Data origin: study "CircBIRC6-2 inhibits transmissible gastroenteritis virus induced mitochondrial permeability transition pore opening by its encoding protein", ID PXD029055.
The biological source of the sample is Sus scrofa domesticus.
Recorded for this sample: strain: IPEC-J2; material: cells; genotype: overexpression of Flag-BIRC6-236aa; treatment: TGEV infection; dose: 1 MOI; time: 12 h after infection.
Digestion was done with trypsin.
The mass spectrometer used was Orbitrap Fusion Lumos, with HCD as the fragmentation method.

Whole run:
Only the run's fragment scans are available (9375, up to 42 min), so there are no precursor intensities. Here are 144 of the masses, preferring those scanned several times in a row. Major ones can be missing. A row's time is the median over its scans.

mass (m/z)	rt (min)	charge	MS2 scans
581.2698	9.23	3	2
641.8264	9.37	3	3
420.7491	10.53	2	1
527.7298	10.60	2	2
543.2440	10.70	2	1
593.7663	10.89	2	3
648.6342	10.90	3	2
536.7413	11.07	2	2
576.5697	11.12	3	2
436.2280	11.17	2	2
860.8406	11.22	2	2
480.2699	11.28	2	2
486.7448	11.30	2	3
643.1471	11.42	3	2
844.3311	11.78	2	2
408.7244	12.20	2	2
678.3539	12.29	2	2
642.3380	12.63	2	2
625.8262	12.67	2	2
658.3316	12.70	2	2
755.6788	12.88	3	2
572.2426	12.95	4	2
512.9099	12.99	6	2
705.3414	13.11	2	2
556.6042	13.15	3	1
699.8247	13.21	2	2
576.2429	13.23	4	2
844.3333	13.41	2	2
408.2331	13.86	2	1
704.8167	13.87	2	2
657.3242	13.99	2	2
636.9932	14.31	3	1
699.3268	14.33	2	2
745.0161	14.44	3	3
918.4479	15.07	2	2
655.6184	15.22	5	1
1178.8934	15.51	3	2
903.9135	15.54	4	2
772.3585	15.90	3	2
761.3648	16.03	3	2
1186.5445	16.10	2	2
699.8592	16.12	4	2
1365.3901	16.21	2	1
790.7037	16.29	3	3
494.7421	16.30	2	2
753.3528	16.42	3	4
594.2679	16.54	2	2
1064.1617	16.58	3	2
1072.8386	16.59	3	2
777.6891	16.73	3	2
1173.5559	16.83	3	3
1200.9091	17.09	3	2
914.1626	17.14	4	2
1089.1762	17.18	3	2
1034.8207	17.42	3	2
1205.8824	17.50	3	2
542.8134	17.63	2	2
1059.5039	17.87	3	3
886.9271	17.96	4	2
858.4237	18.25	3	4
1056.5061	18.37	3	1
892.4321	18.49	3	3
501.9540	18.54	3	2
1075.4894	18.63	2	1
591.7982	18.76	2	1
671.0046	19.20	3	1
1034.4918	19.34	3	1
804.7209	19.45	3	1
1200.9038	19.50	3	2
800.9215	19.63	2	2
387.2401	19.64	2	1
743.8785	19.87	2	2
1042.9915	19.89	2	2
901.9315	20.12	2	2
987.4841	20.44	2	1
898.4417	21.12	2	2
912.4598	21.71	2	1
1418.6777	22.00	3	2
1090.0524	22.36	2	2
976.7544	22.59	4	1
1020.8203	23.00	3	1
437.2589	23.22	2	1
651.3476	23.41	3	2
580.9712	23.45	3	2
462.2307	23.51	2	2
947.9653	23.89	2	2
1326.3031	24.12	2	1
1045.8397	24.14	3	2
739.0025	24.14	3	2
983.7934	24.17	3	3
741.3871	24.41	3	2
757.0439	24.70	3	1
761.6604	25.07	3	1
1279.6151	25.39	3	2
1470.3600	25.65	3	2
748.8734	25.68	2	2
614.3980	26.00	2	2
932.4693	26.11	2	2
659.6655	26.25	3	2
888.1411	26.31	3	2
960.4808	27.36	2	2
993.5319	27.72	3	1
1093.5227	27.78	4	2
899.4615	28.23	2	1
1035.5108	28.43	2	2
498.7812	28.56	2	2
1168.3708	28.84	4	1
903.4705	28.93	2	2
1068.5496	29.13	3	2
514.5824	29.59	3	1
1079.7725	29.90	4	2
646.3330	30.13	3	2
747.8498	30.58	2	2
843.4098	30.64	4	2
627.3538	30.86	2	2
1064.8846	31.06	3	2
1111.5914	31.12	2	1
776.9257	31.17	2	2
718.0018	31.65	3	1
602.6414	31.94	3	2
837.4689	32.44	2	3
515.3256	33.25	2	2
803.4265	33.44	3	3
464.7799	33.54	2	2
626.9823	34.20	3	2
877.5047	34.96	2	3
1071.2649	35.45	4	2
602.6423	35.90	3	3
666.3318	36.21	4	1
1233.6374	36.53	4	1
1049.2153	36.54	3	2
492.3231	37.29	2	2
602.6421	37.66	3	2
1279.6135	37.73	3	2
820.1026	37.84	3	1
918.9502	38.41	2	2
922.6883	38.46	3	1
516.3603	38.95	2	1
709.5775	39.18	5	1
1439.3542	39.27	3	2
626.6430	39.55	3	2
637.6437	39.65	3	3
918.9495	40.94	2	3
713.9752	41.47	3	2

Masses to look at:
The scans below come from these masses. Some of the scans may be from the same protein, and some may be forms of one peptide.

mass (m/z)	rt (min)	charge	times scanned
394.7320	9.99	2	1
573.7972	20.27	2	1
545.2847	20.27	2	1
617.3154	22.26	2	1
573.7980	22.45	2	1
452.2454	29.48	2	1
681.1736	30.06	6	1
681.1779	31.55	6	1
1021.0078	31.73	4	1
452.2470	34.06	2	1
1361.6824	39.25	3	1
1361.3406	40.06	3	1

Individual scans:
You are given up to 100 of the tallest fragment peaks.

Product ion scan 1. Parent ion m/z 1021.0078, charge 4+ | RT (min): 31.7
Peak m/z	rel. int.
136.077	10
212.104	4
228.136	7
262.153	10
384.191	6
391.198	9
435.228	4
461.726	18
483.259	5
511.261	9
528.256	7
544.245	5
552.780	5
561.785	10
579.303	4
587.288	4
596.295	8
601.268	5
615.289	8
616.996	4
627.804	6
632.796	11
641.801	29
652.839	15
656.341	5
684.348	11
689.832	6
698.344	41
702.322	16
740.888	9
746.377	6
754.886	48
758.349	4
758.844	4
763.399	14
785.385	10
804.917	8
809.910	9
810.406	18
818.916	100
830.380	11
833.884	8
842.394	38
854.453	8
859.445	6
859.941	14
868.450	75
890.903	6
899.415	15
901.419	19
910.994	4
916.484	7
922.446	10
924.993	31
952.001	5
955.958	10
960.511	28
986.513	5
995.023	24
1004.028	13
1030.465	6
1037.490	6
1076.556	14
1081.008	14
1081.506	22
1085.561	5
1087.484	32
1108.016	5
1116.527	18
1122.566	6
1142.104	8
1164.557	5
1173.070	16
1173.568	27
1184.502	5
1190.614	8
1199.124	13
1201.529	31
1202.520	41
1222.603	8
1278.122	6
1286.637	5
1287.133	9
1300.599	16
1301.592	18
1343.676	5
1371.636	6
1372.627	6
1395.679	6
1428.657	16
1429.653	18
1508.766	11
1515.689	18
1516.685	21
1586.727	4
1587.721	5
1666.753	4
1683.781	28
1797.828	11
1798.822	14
Match: QRLEEEHVTC[+57.0215]LLQVLASYINPASGAVNGEAQSSHESR selected as M+1 [firm, 98%]
From: Dual E2 ubiquitin-conjugating enzyme/E3 ubiquitin-protein ligase BIRC6 (A0A4X1TAP8)
Ions assigned: 262.15 (y2), 391.20 (y3), 528.26 (y4), 615.29 (y5), 702.32 (y6), 830.38 (y7), 901.42 (y8), 1030.47 (y9), 1087.48 (y10), 544.25 (y10²⁺), 1201.53 (y11), 601.27 (y11²⁺), 1300.60 (y12), 1371.64 (y13), 1428.66 (y14), 1515.69 (y15), 758.35 (y15²⁺), 1586.73 (y16), 1683.78 (y17), 842.39 (y17²⁺), 1797.83 (y18), 899.42 (y18²⁺), 955.96 (y19²⁺), 1037.49 (y20²⁺), 1081.01 (y21²⁺), 1116.53 (y22²⁺), 1173.07 (y23²⁺), 1222.60 (y24²⁺), 1286.64 (y25²⁺), 656.34 (b5), 785.39 (b6), 922.45 (b7), 461.73 (b7²⁺), 511.26 (b8²⁺), 1122.57 (b9), 561.79 (b9²⁺), 641.80 (b10²⁺), 1395.68 (b11), 698.34 (b11²⁺), 1508.77 (b12), 754.89 (b12²⁺), 818.92 (b13²⁺), 868.45 (b14²⁺), 579.30 (b14³⁺), 924.99 (b15²⁺), 617.00 (b15³⁺), 960.51 (b16²⁺), 1004.03 (b17²⁺), 1085.56 (b18²⁺), 1142.10 (b19²⁺), 1199.12 (b20²⁺), 1184.50 (y11-NH3), 1666.75 (y17-NH3), 833.88 (y17-NH3²⁺), 890.90 (y18-NH3²⁺), 1108.02 (y22-NH3²⁺), 1164.56 (y23-NH3²⁺), 1278.12 (y25-NH3²⁺), 384.19 (b6-H2O²⁺), 552.78 (b9-H2O²⁺), 632.80 (b10-H2O²⁺), 689.83 (b11-NH3²⁺), 746.38 (b12-NH3²⁺), 809.91 (b13-H2O²⁺), 810.41 (b13-NH3²⁺), 859.45 (b14-H2O²⁺), 859.94 (b14-NH3²⁺), 916.48 (b15-NH3²⁺), 952.00 (b16-NH3²⁺), 995.02 (b17-H2O²⁺), 1076.56 (b18-H2O²⁺), 1190.61 (b20-NH3²⁺), 212.10 (int NP), 228.14 (int QV), 435.23 (int LASY), 483.26 (int PASGAV), 136.08 (immonium Y), 758.84 (y15²⁺ isotope), 1081.51 (y21²⁺ isotope), 1173.57 (y23²⁺ isotope), 1287.13 (y25²⁺ isotope), 1301.59 (y12 isotope), 1429.65 (y14 isotope), 1516.69 (y15 isotope), 1587.72 (y16 isotope), 1798.82 (y18 isotope)

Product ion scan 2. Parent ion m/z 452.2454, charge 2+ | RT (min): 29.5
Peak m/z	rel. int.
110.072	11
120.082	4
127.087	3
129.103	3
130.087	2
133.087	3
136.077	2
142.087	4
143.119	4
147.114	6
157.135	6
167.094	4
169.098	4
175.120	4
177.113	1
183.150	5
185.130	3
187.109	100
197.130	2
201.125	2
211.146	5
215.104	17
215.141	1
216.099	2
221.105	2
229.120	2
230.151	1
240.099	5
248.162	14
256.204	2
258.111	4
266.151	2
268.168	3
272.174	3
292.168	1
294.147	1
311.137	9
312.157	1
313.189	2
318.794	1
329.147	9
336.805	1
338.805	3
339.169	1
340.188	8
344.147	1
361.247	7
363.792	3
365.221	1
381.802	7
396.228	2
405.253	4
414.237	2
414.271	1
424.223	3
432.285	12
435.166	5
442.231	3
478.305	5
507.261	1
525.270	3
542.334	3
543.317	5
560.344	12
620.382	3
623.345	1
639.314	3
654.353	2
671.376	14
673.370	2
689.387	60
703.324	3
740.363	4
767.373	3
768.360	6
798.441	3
Match: DVEQALTK [firm, 99%]
From: Dual E2 ubiquitin-conjugating enzyme/E3 ubiquitin-protein ligase BIRC6 (A0A4X1TAP8)
Ions assigned: 147.11 (y1), 248.16 (y2), 361.25 (y3), 432.29 (y4), 560.34 (y5), 689.39 (y6), 215.10 (b2), 344.15 (b3), 129.10 (y1-H2O), 130.09 (y1-NH3), 230.15 (y2-H2O), 414.27 (y4-H2O), 542.33 (y5-H2O), 543.32 (y5-NH3), 671.38 (y6-H2O), 187.11 (a2), 157.14 (int AL-CO), 185.13 (int AL), 197.13 (int LT-H2O), 201.13 (int VE-CO), 215.14 (int LT), 229.12 (int VE), 240.10 (int EQ-H2O), 258.11 (int EQ), 311.14 (int EQA-H2O), 313.19 (int QAL), 329.15 (int EQA), 414.24 (int QALT), 442.23 (int EQAL)

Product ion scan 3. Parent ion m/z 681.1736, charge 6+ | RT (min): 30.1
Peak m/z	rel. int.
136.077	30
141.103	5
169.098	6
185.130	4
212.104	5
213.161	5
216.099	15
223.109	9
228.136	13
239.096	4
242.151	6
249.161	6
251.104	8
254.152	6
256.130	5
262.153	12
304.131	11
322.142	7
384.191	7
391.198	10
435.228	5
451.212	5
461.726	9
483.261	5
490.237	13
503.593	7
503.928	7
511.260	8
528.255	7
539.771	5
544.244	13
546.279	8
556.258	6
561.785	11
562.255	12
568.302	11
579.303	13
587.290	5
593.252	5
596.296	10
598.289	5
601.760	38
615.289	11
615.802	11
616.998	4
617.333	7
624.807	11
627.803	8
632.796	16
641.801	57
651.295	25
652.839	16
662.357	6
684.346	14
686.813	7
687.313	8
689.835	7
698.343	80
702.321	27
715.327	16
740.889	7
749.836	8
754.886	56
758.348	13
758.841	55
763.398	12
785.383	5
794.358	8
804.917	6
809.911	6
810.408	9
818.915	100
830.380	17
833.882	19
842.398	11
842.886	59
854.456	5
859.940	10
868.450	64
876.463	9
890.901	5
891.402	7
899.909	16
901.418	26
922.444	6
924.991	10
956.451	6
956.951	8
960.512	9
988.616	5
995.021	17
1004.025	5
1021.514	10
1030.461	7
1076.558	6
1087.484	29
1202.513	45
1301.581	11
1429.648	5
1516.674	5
Match: QRLEEEHVTC[+57.0215]LLQVLASYINPASGAVN[+0.9840]GEAQSSHESR selected as M+1 [good, 90%]
From: Dual E2 ubiquitin-conjugating enzyme/E3 ubiquitin-protein ligase BIRC6 (A0A4X1TAP8)
Ions assigned: 262.15 (y2), 391.20 (y3), 528.26 (y4), 615.29 (y5), 702.32 (y6), 830.38 (y7), 901.42 (y8), 451.21 (y8²⁺), 1030.46 (y9), 1087.48 (y10), 544.24 (y10²⁺), 1202.51 (y11), 601.76 (y11²⁺), 1301.58 (y12), 651.30 (y12²⁺), 686.81 (y13²⁺), 1429.65 (y14), 715.33 (y14²⁺), 1516.67 (y15), 758.84 (y15²⁺), 794.36 (y16²⁺), 842.89 (y17²⁺), 562.26 (y17³⁺), 899.91 (y18²⁺), 956.45 (y19²⁺), 785.38 (b6), 922.44 (b7), 461.73 (b7²⁺), 1021.51 (b8), 511.26 (b8²⁺), 561.79 (b9²⁺), 641.80 (b10²⁺), 698.34 (b11²⁺), 754.89 (b12²⁺), 503.59 (b12³⁺), 818.92 (b13²⁺), 546.28 (b13³⁺), 868.45 (b14²⁺), 579.30 (b14³⁺), 924.99 (b15²⁺), 617.00 (b15³⁺), 960.51 (b16²⁺), 1004.03 (b17²⁺), 593.25 (y11-NH3²⁺), 749.84 (y15-H2O²⁺), 833.88 (y17-H2O²⁺), 890.90 (y18-H2O²⁺), 891.40 (y18-NH3²⁺), 384.19 (b6-H2O²⁺), 632.80 (b10-H2O²⁺), 689.84 (b11-NH3²⁺), 809.91 (b13-H2O²⁺), 810.41 (b13-NH3²⁺), 859.94 (b14-NH3²⁺), 995.02 (b17-H2O²⁺), 1076.56 (b18-H2O²⁺), 141.10 (int PA-CO), 169.10 (int PA), 185.13 (int LA), 212.10 (int NP), 213.16 (int VL), 216.10 (int QS), 223.11 (int SY-CO), 228.14 (int QV), 242.15 (int LQ), 251.10 (int SY), 256.13 (int PAS), 304.13 (int ASY-H2O), 322.14 (int ASY), 435.23 (int LASY), 483.26 (int PASGAV), 136.08 (immonium Y), 503.93 (b12³⁺ isotope), 617.33 (b15³⁺ isotope), 687.31 (y13²⁺ isotope), 956.95 (y19²⁺ isotope)

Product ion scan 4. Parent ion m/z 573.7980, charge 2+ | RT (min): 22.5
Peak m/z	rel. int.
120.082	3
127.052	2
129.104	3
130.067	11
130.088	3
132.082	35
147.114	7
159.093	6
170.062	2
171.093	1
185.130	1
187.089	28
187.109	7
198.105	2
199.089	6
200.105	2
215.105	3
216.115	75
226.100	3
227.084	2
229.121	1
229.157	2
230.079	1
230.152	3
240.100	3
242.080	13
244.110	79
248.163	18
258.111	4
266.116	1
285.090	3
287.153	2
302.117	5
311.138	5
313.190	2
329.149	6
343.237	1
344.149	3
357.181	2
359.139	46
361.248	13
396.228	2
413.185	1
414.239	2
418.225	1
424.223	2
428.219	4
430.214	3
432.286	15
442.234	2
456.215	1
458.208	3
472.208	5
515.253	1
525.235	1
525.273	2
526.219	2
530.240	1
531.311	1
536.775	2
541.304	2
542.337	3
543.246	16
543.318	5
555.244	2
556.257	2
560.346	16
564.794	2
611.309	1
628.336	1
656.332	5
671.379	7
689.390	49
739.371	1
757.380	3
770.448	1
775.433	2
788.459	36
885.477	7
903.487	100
Relative to scan 2, this peptide measures about 243.11 Da heavier. Shared peaks include that scan's y1, y2, y3, y4, y5 and y6. Moved by the same mass: scan 2's b2 to 458.21 (b4 here).
Match: GWDVEQALTK [firm, 99%]
From: Dual E2 ubiquitin-conjugating enzyme/E3 ubiquitin-protein ligase BIRC6 (A0A4X1TAP8)
Ions assigned: 147.11 (y1), 248.16 (y2), 361.25 (y3), 432.29 (y4), 560.35 (y5), 689.39 (y6), 788.46 (y7), 903.49 (y8), 244.11 (b2), 359.14 (b3), 458.21 (b4), 129.10 (y1-H2O), 130.09 (y1-NH3), 230.15 (y2-H2O), 343.24 (y3-H2O), 542.34 (y5-H2O), 543.32 (y5-NH3), 671.38 (y6-H2O), 770.45 (y7-H2O), 885.48 (y8-H2O), 536.78 (y9-NH3²⁺), 226.10 (b2-H2O), 216.12 (a2), 430.21 (a4), 564.79 (p-H2O²⁺), 185.13 (int AL), 187.11 (int DV-CO), 200.11 (int QA), 215.11 (int DV), 229.12 (int VE), 240.10 (int EQ-H2O), 258.11 (int EQ), 302.12 (int WD), 311.14 (int EQA-H2O), 313.19 (int QAL), 329.15 (int EQA), 344.15 (int DVE), 357.18 (int VEQ), 414.24 (int QALT), 428.22 (int VEQA), 442.23 (int EQAL), 472.21 (int DVEQ), 159.09 (immonium W)

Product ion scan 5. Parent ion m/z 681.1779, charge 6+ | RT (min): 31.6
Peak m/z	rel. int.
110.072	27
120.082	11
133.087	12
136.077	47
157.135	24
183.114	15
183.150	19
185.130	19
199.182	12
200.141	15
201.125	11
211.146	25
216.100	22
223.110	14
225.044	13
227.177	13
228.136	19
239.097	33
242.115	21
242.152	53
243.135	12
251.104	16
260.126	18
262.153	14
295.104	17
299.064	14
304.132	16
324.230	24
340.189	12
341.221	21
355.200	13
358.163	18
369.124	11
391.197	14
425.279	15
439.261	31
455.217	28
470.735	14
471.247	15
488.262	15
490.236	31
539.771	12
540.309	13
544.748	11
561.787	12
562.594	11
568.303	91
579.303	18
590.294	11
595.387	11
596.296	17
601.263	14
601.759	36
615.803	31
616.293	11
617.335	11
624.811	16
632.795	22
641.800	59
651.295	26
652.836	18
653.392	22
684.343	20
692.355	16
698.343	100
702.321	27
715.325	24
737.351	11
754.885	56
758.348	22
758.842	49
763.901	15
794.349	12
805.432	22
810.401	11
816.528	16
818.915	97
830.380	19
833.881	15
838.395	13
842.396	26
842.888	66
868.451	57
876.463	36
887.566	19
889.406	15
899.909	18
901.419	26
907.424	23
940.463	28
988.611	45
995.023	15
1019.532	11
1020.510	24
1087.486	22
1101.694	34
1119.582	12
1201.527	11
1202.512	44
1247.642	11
Match: QRLEEEHVTC[+57.0215]LLQVLASYINPASGAVN[+0.9840]GEAQSSHESR selected as M+1 [good, 90%]
From: Dual E2 ubiquitin-conjugating enzyme/E3 ubiquitin-protein ligase BIRC6 (A0A4X1TAP8)
Ions assigned: 262.15 (y2), 391.20 (y3), 702.32 (y6), 830.38 (y7), 901.42 (y8), 1087.49 (y10), 1202.51 (y11), 601.76 (y11²⁺), 651.30 (y12²⁺), 715.33 (y14²⁺), 758.84 (y15²⁺), 842.89 (y17²⁺), 899.91 (y18²⁺), 561.79 (b9²⁺), 641.80 (b10²⁺), 698.34 (b11²⁺), 754.89 (b12²⁺), 818.92 (b13²⁺), 868.45 (b14²⁺), 579.30 (b14³⁺), 1247.64 (b21²⁺), 833.88 (y17-H2O²⁺), 632.80 (b10-H2O²⁺), 810.40 (b13-NH3²⁺), 995.02 (b17-H2O²⁺), 157.14 (int LA-CO), 183.11 (int VT-H2O), 185.13 (int LA), 199.18 (int LL-CO), 200.14 (int QV-CO), 201.13 (int VT), 216.10 (int QS), 223.11 (int SY-CO), 227.18 (int LL), 228.14 (int QV), 242.15 (int LQ), 243.14 (int LE), 251.10 (int SY), 341.22 (int LQV), 110.07 (immonium H), 136.08 (immonium Y)

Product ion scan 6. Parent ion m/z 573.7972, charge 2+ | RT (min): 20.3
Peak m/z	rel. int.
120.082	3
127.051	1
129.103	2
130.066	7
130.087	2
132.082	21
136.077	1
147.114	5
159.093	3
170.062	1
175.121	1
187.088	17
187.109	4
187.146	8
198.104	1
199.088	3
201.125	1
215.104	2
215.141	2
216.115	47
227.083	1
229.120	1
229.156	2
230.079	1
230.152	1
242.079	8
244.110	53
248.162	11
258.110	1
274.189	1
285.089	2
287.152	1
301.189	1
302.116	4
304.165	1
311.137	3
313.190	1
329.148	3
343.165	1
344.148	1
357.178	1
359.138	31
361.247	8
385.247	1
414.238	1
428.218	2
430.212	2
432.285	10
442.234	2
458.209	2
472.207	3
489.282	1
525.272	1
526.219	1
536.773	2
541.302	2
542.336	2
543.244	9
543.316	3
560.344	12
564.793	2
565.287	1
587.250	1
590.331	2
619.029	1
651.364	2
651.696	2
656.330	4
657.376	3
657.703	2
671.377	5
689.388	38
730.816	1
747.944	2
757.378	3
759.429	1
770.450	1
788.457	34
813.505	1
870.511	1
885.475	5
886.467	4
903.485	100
Same precursor as scan 4, but 2 min earlier. Shared peaks include that scan's y1, y2, y3, y4, y5, y6, y7 and y8.
Match: GWDVEQALTK [firm, 99%]
From: Dual E2 ubiquitin-conjugating enzyme/E3 ubiquitin-protein ligase BIRC6 (A0A4X1TAP8)
Ions assigned: 147.11 (y1), 248.16 (y2), 361.25 (y3), 432.29 (y4), 560.34 (y5), 689.39 (y6), 788.46 (y7), 903.49 (y8), 244.11 (b2), 359.14 (b3), 458.21 (b4), 587.25 (b5), 129.10 (y1-H2O), 130.09 (y1-NH3), 230.15 (y2-H2O), 542.34 (y5-H2O), 543.32 (y5-NH3), 671.38 (y6-H2O), 770.45 (y7-H2O), 885.48 (y8-H2O), 536.77 (y9-NH3²⁺), 216.12 (a2), 430.21 (a4), 564.79 (p-H2O²⁺), 565.29 (p-NH3²⁺), 187.11 (int DV-CO), 187.15 (int LT-CO), 201.13 (int VE-CO), 215.10 (int DV), 215.14 (int LT), 229.12 (int VE), 258.11 (int EQ), 302.12 (int WD), 311.14 (int EQA-H2O), 313.19 (int QAL), 329.15 (int EQA), 344.15 (int DVE), 357.18 (int VEQ), 414.24 (int QALT), 428.22 (int VEQA), 442.23 (int EQAL), 472.21 (int DVEQ), 159.09 (immonium W)

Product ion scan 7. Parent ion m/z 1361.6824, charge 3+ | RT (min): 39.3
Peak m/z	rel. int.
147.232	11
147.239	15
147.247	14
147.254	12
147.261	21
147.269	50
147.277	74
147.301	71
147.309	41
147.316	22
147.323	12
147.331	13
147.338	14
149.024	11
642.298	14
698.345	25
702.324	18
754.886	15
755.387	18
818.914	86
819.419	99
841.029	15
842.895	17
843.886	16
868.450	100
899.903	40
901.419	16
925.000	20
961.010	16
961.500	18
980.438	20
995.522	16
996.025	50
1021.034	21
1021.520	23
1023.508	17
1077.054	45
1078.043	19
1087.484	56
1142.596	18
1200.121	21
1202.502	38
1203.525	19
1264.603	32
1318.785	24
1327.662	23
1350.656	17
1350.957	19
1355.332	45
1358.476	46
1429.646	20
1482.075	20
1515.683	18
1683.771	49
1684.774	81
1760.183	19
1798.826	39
Match: QRLEEEHVTC[+57.0215]LLQVLASYINPASGAVN[+0.9840]GEAQSSHESR selected as M+2 [good, 90%]
From: Dual E2 ubiquitin-conjugating enzyme/E3 ubiquitin-protein ligase BIRC6 (A0A4X1TAP8)
Ions assigned: 702.32 (y6), 901.42 (y8), 1087.48 (y10), 1202.50 (y11), 1429.65 (y14), 1684.77 (y17), 842.90 (y17²⁺), 1798.83 (y18), 899.90 (y18²⁺), 1021.52 (b8), 698.35 (b11²⁺), 754.89 (b12²⁺), 818.91 (b13²⁺), 868.45 (b14²⁺), 925.00 (b15²⁺), 642.30 (y12-H2O²⁺), 1264.60 (b10-H2O), 995.52 (b17-NH3²⁺), 1077.05 (b18-NH3²⁺), 1355.33 (p-NH3³⁺), 755.39 (b12²⁺ isotope), 819.42 (b13²⁺ isotope), 996.03 (b17-NH3²⁺ isotope)

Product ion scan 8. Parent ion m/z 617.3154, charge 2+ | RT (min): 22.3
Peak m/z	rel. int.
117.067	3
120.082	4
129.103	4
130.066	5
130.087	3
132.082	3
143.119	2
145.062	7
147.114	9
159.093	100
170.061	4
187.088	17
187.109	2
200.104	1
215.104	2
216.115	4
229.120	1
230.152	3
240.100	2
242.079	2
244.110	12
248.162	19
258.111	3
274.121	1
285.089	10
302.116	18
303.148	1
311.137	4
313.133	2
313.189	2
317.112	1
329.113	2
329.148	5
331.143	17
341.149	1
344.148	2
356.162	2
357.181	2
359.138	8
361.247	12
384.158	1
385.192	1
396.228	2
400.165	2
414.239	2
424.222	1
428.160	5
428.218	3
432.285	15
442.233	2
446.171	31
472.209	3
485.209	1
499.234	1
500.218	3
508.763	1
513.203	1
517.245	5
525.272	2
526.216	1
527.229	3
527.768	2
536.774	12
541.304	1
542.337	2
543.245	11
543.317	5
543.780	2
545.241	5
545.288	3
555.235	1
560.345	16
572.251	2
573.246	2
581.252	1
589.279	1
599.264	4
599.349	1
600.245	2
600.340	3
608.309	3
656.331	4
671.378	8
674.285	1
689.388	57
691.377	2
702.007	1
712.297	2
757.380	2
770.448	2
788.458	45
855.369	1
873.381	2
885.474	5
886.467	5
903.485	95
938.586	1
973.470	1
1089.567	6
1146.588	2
Compared with scan 4, the neutral mass is about 87.03 Da heavier. Shared peaks include that scan's y1, y2, y3, y4, y5, y6, y7 and y8. Shifted by that mass: scan 4's b2 to 331.14 (b3 here), b3 to 446.17 (b4 here), b4 to 545.24 (b5 here).
Match: SGWDVEQALTK [firm, 99%]
From: Dual E2 ubiquitin-conjugating enzyme/E3 ubiquitin-protein ligase BIRC6 (A0A4X1TAP8)
Ions assigned: 147.11 (y1), 248.16 (y2), 361.25 (y3), 432.29 (y4), 560.35 (y5), 689.39 (y6), 788.46 (y7), 903.49 (y8), 1089.57 (y9), 545.29 (y9²⁺), 1146.59 (y10), 145.06 (b2), 331.14 (b3), 446.17 (b4), 545.24 (b5), 674.29 (b6), 873.38 (b8), 129.10 (y1-H2O), 130.09 (y1-NH3), 230.15 (y2-H2O), 542.34 (y5-H2O), 543.32 (y5-NH3), 671.38 (y6-H2O), 770.45 (y7-H2O), 885.47 (y8-H2O), 886.47 (y8-NH3), 536.77 (y9-NH3²⁺), 313.13 (b3-H2O), 428.16 (b4-H2O), 527.23 (b5-H2O), 855.37 (b8-H2O), 117.07 (a2), 303.15 (a3), 517.25 (a5), 608.31 (p-H2O²⁺), 187.11 (int DV-CO), 200.10 (int QA), 215.10 (int DV), 216.12 (int GW-CO), 229.12 (int VE), 240.10 (int EQ-H2O), 244.11 (int GW), 258.11 (int EQ), 274.12 (int WD-CO), 302.12 (int WD), 311.14 (int EQA-H2O), 313.19 (int QAL), 329.15 (int EQA), 344.15 (int DVE), 357.18 (int VEQ), 359.14 (int GWD), 414.24 (int QALT), 428.22 (int VEQA), 442.23 (int EQAL), 472.21 (int DVEQ), 159.09 (immonium W)

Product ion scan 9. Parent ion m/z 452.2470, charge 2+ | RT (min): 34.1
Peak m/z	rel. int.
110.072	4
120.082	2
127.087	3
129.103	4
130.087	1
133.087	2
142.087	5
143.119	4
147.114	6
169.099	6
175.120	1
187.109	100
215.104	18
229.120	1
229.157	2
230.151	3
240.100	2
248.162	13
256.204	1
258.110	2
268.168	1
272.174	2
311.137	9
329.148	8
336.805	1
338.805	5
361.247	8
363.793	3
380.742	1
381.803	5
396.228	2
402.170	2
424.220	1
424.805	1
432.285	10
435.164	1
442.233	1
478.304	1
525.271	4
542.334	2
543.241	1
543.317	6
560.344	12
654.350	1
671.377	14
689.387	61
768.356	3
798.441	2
The same precursor as scan 2, but 5 min later. Shared peaks include scan 2's b2, y1, y2, y3, y4, y5 and y6.
Match: DVEQALTK [firm, 99%]
From: Dual E2 ubiquitin-conjugating enzyme/E3 ubiquitin-protein ligase BIRC6 (A0A4X1TAP8)
Ions assigned: 147.11 (y1), 248.16 (y2), 361.25 (y3), 432.29 (y4), 560.34 (y5), 689.39 (y6), 215.10 (b2), 543.24 (b5), 129.10 (y1-H2O), 130.09 (y1-NH3), 230.15 (y2-H2O), 542.33 (y5-H2O), 543.32 (y5-NH3), 671.38 (y6-H2O), 187.11 (a2), 229.12 (int VE), 240.10 (int EQ-H2O), 258.11 (int EQ), 311.14 (int EQA-H2O), 329.15 (int EQA), 442.23 (int EQAL)

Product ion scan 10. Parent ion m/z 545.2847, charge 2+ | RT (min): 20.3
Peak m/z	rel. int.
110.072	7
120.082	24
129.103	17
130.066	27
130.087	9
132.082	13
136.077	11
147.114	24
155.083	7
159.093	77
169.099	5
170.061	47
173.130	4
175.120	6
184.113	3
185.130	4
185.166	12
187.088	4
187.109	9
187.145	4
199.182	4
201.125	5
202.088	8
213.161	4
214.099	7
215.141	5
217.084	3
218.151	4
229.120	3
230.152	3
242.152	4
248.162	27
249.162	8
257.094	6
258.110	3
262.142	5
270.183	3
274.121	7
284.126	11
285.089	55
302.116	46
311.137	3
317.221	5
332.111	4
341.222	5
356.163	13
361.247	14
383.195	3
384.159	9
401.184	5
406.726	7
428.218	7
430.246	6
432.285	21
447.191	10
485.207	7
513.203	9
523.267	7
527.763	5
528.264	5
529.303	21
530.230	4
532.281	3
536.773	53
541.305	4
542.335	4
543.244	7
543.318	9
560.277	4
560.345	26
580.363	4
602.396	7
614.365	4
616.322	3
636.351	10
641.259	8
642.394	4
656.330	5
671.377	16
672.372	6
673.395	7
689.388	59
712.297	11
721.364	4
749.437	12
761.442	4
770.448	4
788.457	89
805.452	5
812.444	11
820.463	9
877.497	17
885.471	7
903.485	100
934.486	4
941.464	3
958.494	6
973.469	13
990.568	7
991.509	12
Relative to scan 6, this peptide measures about 57.02 Da lighter. Shared peaks include scan 6's y1, y2, y3, y4, y5, y6, y7 and y8. Shifted by that mass: scan 6's b3 to 302.12 (b2 here), b4 to 401.18 (b3 here), b5 to 530.23 (b4 here).
Match: WDVEQALTK [firm, 99%]
From: Dual E2 ubiquitin-conjugating enzyme/E3 ubiquitin-protein ligase BIRC6 (A0A4X1TAP8)
Ions assigned: 147.11 (y1), 248.16 (y2), 361.25 (y3), 432.29 (y4), 560.35 (y5), 689.39 (y6), 788.46 (y7), 903.49 (y8), 302.12 (b2), 401.18 (b3), 530.23 (b4), 129.10 (y1-H2O), 130.09 (y1-NH3), 230.15 (y2-H2O), 542.34 (y5-H2O), 543.32 (y5-NH3), 671.38 (y6-H2O), 770.45 (y7-H2O), 885.47 (y8-H2O), 641.26 (b5-NH3), 712.30 (b6-NH3), 274.12 (a2), 536.77 (p-NH3²⁺), 185.13 (int AL), 187.15 (int LT-CO), 201.13 (int VE-CO), 215.14 (int LT), 229.12 (int VE), 258.11 (int EQ), 428.22 (int VEQA), 159.09 (immonium W)

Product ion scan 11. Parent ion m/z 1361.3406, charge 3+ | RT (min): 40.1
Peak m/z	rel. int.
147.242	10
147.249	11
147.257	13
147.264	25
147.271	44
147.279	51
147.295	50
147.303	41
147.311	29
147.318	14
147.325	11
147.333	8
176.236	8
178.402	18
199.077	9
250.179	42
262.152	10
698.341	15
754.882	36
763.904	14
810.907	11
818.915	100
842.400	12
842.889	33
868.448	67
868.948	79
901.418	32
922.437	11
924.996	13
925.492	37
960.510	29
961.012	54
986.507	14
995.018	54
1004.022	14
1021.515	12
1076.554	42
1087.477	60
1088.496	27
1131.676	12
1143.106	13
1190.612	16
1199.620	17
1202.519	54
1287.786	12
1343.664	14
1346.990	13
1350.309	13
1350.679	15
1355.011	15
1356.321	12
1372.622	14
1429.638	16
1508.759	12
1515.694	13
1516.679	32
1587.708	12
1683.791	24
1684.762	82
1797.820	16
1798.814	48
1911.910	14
Match: QRLEEEHVTC[+57.0215]LLQVLASYINPASGAVN[+0.9840]GEAQSSHESR selected as M+1 [good, 90%]
From: Dual E2 ubiquitin-conjugating enzyme/E3 ubiquitin-protein ligase BIRC6 (A0A4X1TAP8)
Ions assigned: 262.15 (y2), 901.42 (y8), 1087.48 (y10), 1202.52 (y11), 1372.62 (y13), 1429.64 (y14), 1516.68 (y15), 1587.71 (y16), 1684.76 (y17), 842.89 (y17²⁺), 1798.81 (y18), 1911.91 (y19), 1343.66 (y26²⁺), 922.44 (b7), 1021.52 (b8), 698.34 (b11²⁺), 1508.76 (b12), 754.88 (b12²⁺), 818.92 (b13²⁺), 868.45 (b14²⁺), 925.00 (b15²⁺), 960.51 (b16²⁺), 1004.02 (b17²⁺), 995.02 (b17-H2O²⁺), 1076.55 (b18-H2O²⁺), 1190.61 (b20-NH3²⁺), 1355.01 (p-H2O³⁺), 868.95 (b14²⁺ isotope), 925.49 (b15²⁺ isotope), 961.01 (b16²⁺ isotope)

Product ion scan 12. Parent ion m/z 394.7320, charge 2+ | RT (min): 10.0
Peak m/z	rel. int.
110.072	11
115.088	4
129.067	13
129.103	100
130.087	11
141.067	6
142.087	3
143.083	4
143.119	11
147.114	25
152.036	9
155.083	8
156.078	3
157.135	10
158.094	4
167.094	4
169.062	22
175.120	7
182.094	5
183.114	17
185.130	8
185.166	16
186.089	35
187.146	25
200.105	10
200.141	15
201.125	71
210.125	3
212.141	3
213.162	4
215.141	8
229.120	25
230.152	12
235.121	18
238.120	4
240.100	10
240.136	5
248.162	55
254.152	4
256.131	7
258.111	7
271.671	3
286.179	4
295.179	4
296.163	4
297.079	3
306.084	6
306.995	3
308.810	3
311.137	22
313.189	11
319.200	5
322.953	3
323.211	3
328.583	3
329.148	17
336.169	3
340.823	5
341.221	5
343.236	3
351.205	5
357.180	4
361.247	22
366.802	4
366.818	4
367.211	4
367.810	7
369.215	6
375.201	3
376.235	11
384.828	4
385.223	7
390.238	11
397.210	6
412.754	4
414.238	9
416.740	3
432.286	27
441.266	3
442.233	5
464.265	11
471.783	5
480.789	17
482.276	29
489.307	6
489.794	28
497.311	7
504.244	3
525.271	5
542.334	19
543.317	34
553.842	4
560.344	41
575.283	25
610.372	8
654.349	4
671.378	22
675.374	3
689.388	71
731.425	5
Compared with scan 2, this peptide measures about 115.03 Da lighter. Shared peaks include scan 2's y1, y2, y3, y4, y5 and y6. Moved by the same mass: scan 2's b3 to 229.12 (b2 here).
Match: VEQALTK [firm, 99%]
From: Dual E2 ubiquitin-conjugating enzyme/E3 ubiquitin-protein ligase BIRC6 (A0A4X1TAP8)
Ions assigned: 147.11 (y1), 248.16 (y2), 361.25 (y3), 432.29 (y4), 560.34 (y5), 689.39 (y6), 229.12 (b2), 357.18 (b3), 129.10 (y1-H2O), 130.09 (y1-NH3), 230.15 (y2-H2O), 343.24 (y3-H2O), 542.33 (y5-H2O), 543.32 (y5-NH3), 271.67 (y5-H2O²⁺), 671.38 (y6-H2O), 201.13 (a2), 286.18 (int ALT), 311.14 (int EQA-H2O), 313.19 (int QAL), 329.15 (int EQA), 414.24 (int QALT), 442.23 (int EQAL)

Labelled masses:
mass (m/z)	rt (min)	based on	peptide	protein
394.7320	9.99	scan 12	VEQALTK	Dual E2 ubiquitin-conjugating enzyme/E3 ubiquitin-protein ligase BIRC6 (A0A4X1TAP8)
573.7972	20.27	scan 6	GWDVEQALTK	Dual E2 ubiquitin-conjugating enzyme/E3 ubiquitin-protein ligase BIRC6 (A0A4X1TAP8)
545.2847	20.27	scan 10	WDVEQALTK	Dual E2 ubiquitin-conjugating enzyme/E3 ubiquitin-protein ligase BIRC6 (A0A4X1TAP8)
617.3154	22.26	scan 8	SGWDVEQALTK	Dual E2 ubiquitin-conjugating enzyme/E3 ubiquitin-protein ligase BIRC6 (A0A4X1TAP8)
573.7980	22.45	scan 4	GWDVEQALTK	Dual E2 ubiquitin-conjugating enzyme/E3 ubiquitin-protein ligase BIRC6 (A0A4X1TAP8)
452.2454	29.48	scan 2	DVEQALTK	Dual E2 ubiquitin-conjugating enzyme/E3 ubiquitin-protein ligase BIRC6 (A0A4X1TAP8)
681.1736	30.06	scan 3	QRLEEEHVTC[+57.0215]LLQVLASYINPASGAVN[+0.9840]GEAQSSHESR selected as M+1	Dual E2 ubiquitin-conjugating enzyme/E3 ubiquitin-protein ligase BIRC6 (A0A4X1TAP8)
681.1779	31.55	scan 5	QRLEEEHVTC[+57.0215]LLQVLASYINPASGAVN[+0.9840]GEAQSSHESR selected as M+1	Dual E2 ubiquitin-conjugating enzyme/E3 ubiquitin-protein ligase BIRC6 (A0A4X1TAP8)
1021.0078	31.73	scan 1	QRLEEEHVTC[+57.0215]LLQVLASYINPASGAVNGEAQSSHESR selected as M+1	Dual E2 ubiquitin-conjugating enzyme/E3 ubiquitin-protein ligase BIRC6 (A0A4X1TAP8)
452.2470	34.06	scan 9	DVEQALTK	Dual E2 ubiquitin-conjugating enzyme/E3 ubiquitin-protein ligase BIRC6 (A0A4X1TAP8)
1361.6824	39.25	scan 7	QRLEEEHVTC[+57.0215]LLQVLASYINPASGAVN[+0.9840]GEAQSSHESR selected as M+2	Dual E2 ubiquitin-conjugating enzyme/E3 ubiquitin-protein ligase BIRC6 (A0A4X1TAP8)
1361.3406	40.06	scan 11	QRLEEEHVTC[+57.0215]LLQVLASYINPASGAVN[+0.9840]GEAQSSHESR selected as M+1	Dual E2 ubiquitin-conjugating enzyme/E3 ubiquitin-protein ligase BIRC6 (A0A4X1TAP8)

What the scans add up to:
- Scans 1, 2, 3, 4, 5, 6, 7, 8, 9, 10, 11 and 12: 6 peptides of Dual E2 ubiquitin-conjugating enzyme/E3 ubiquitin-protein ligase BIRC6 (A0A4X1TAP8). These scans cover residues 4333-4380 of its 4888 residues.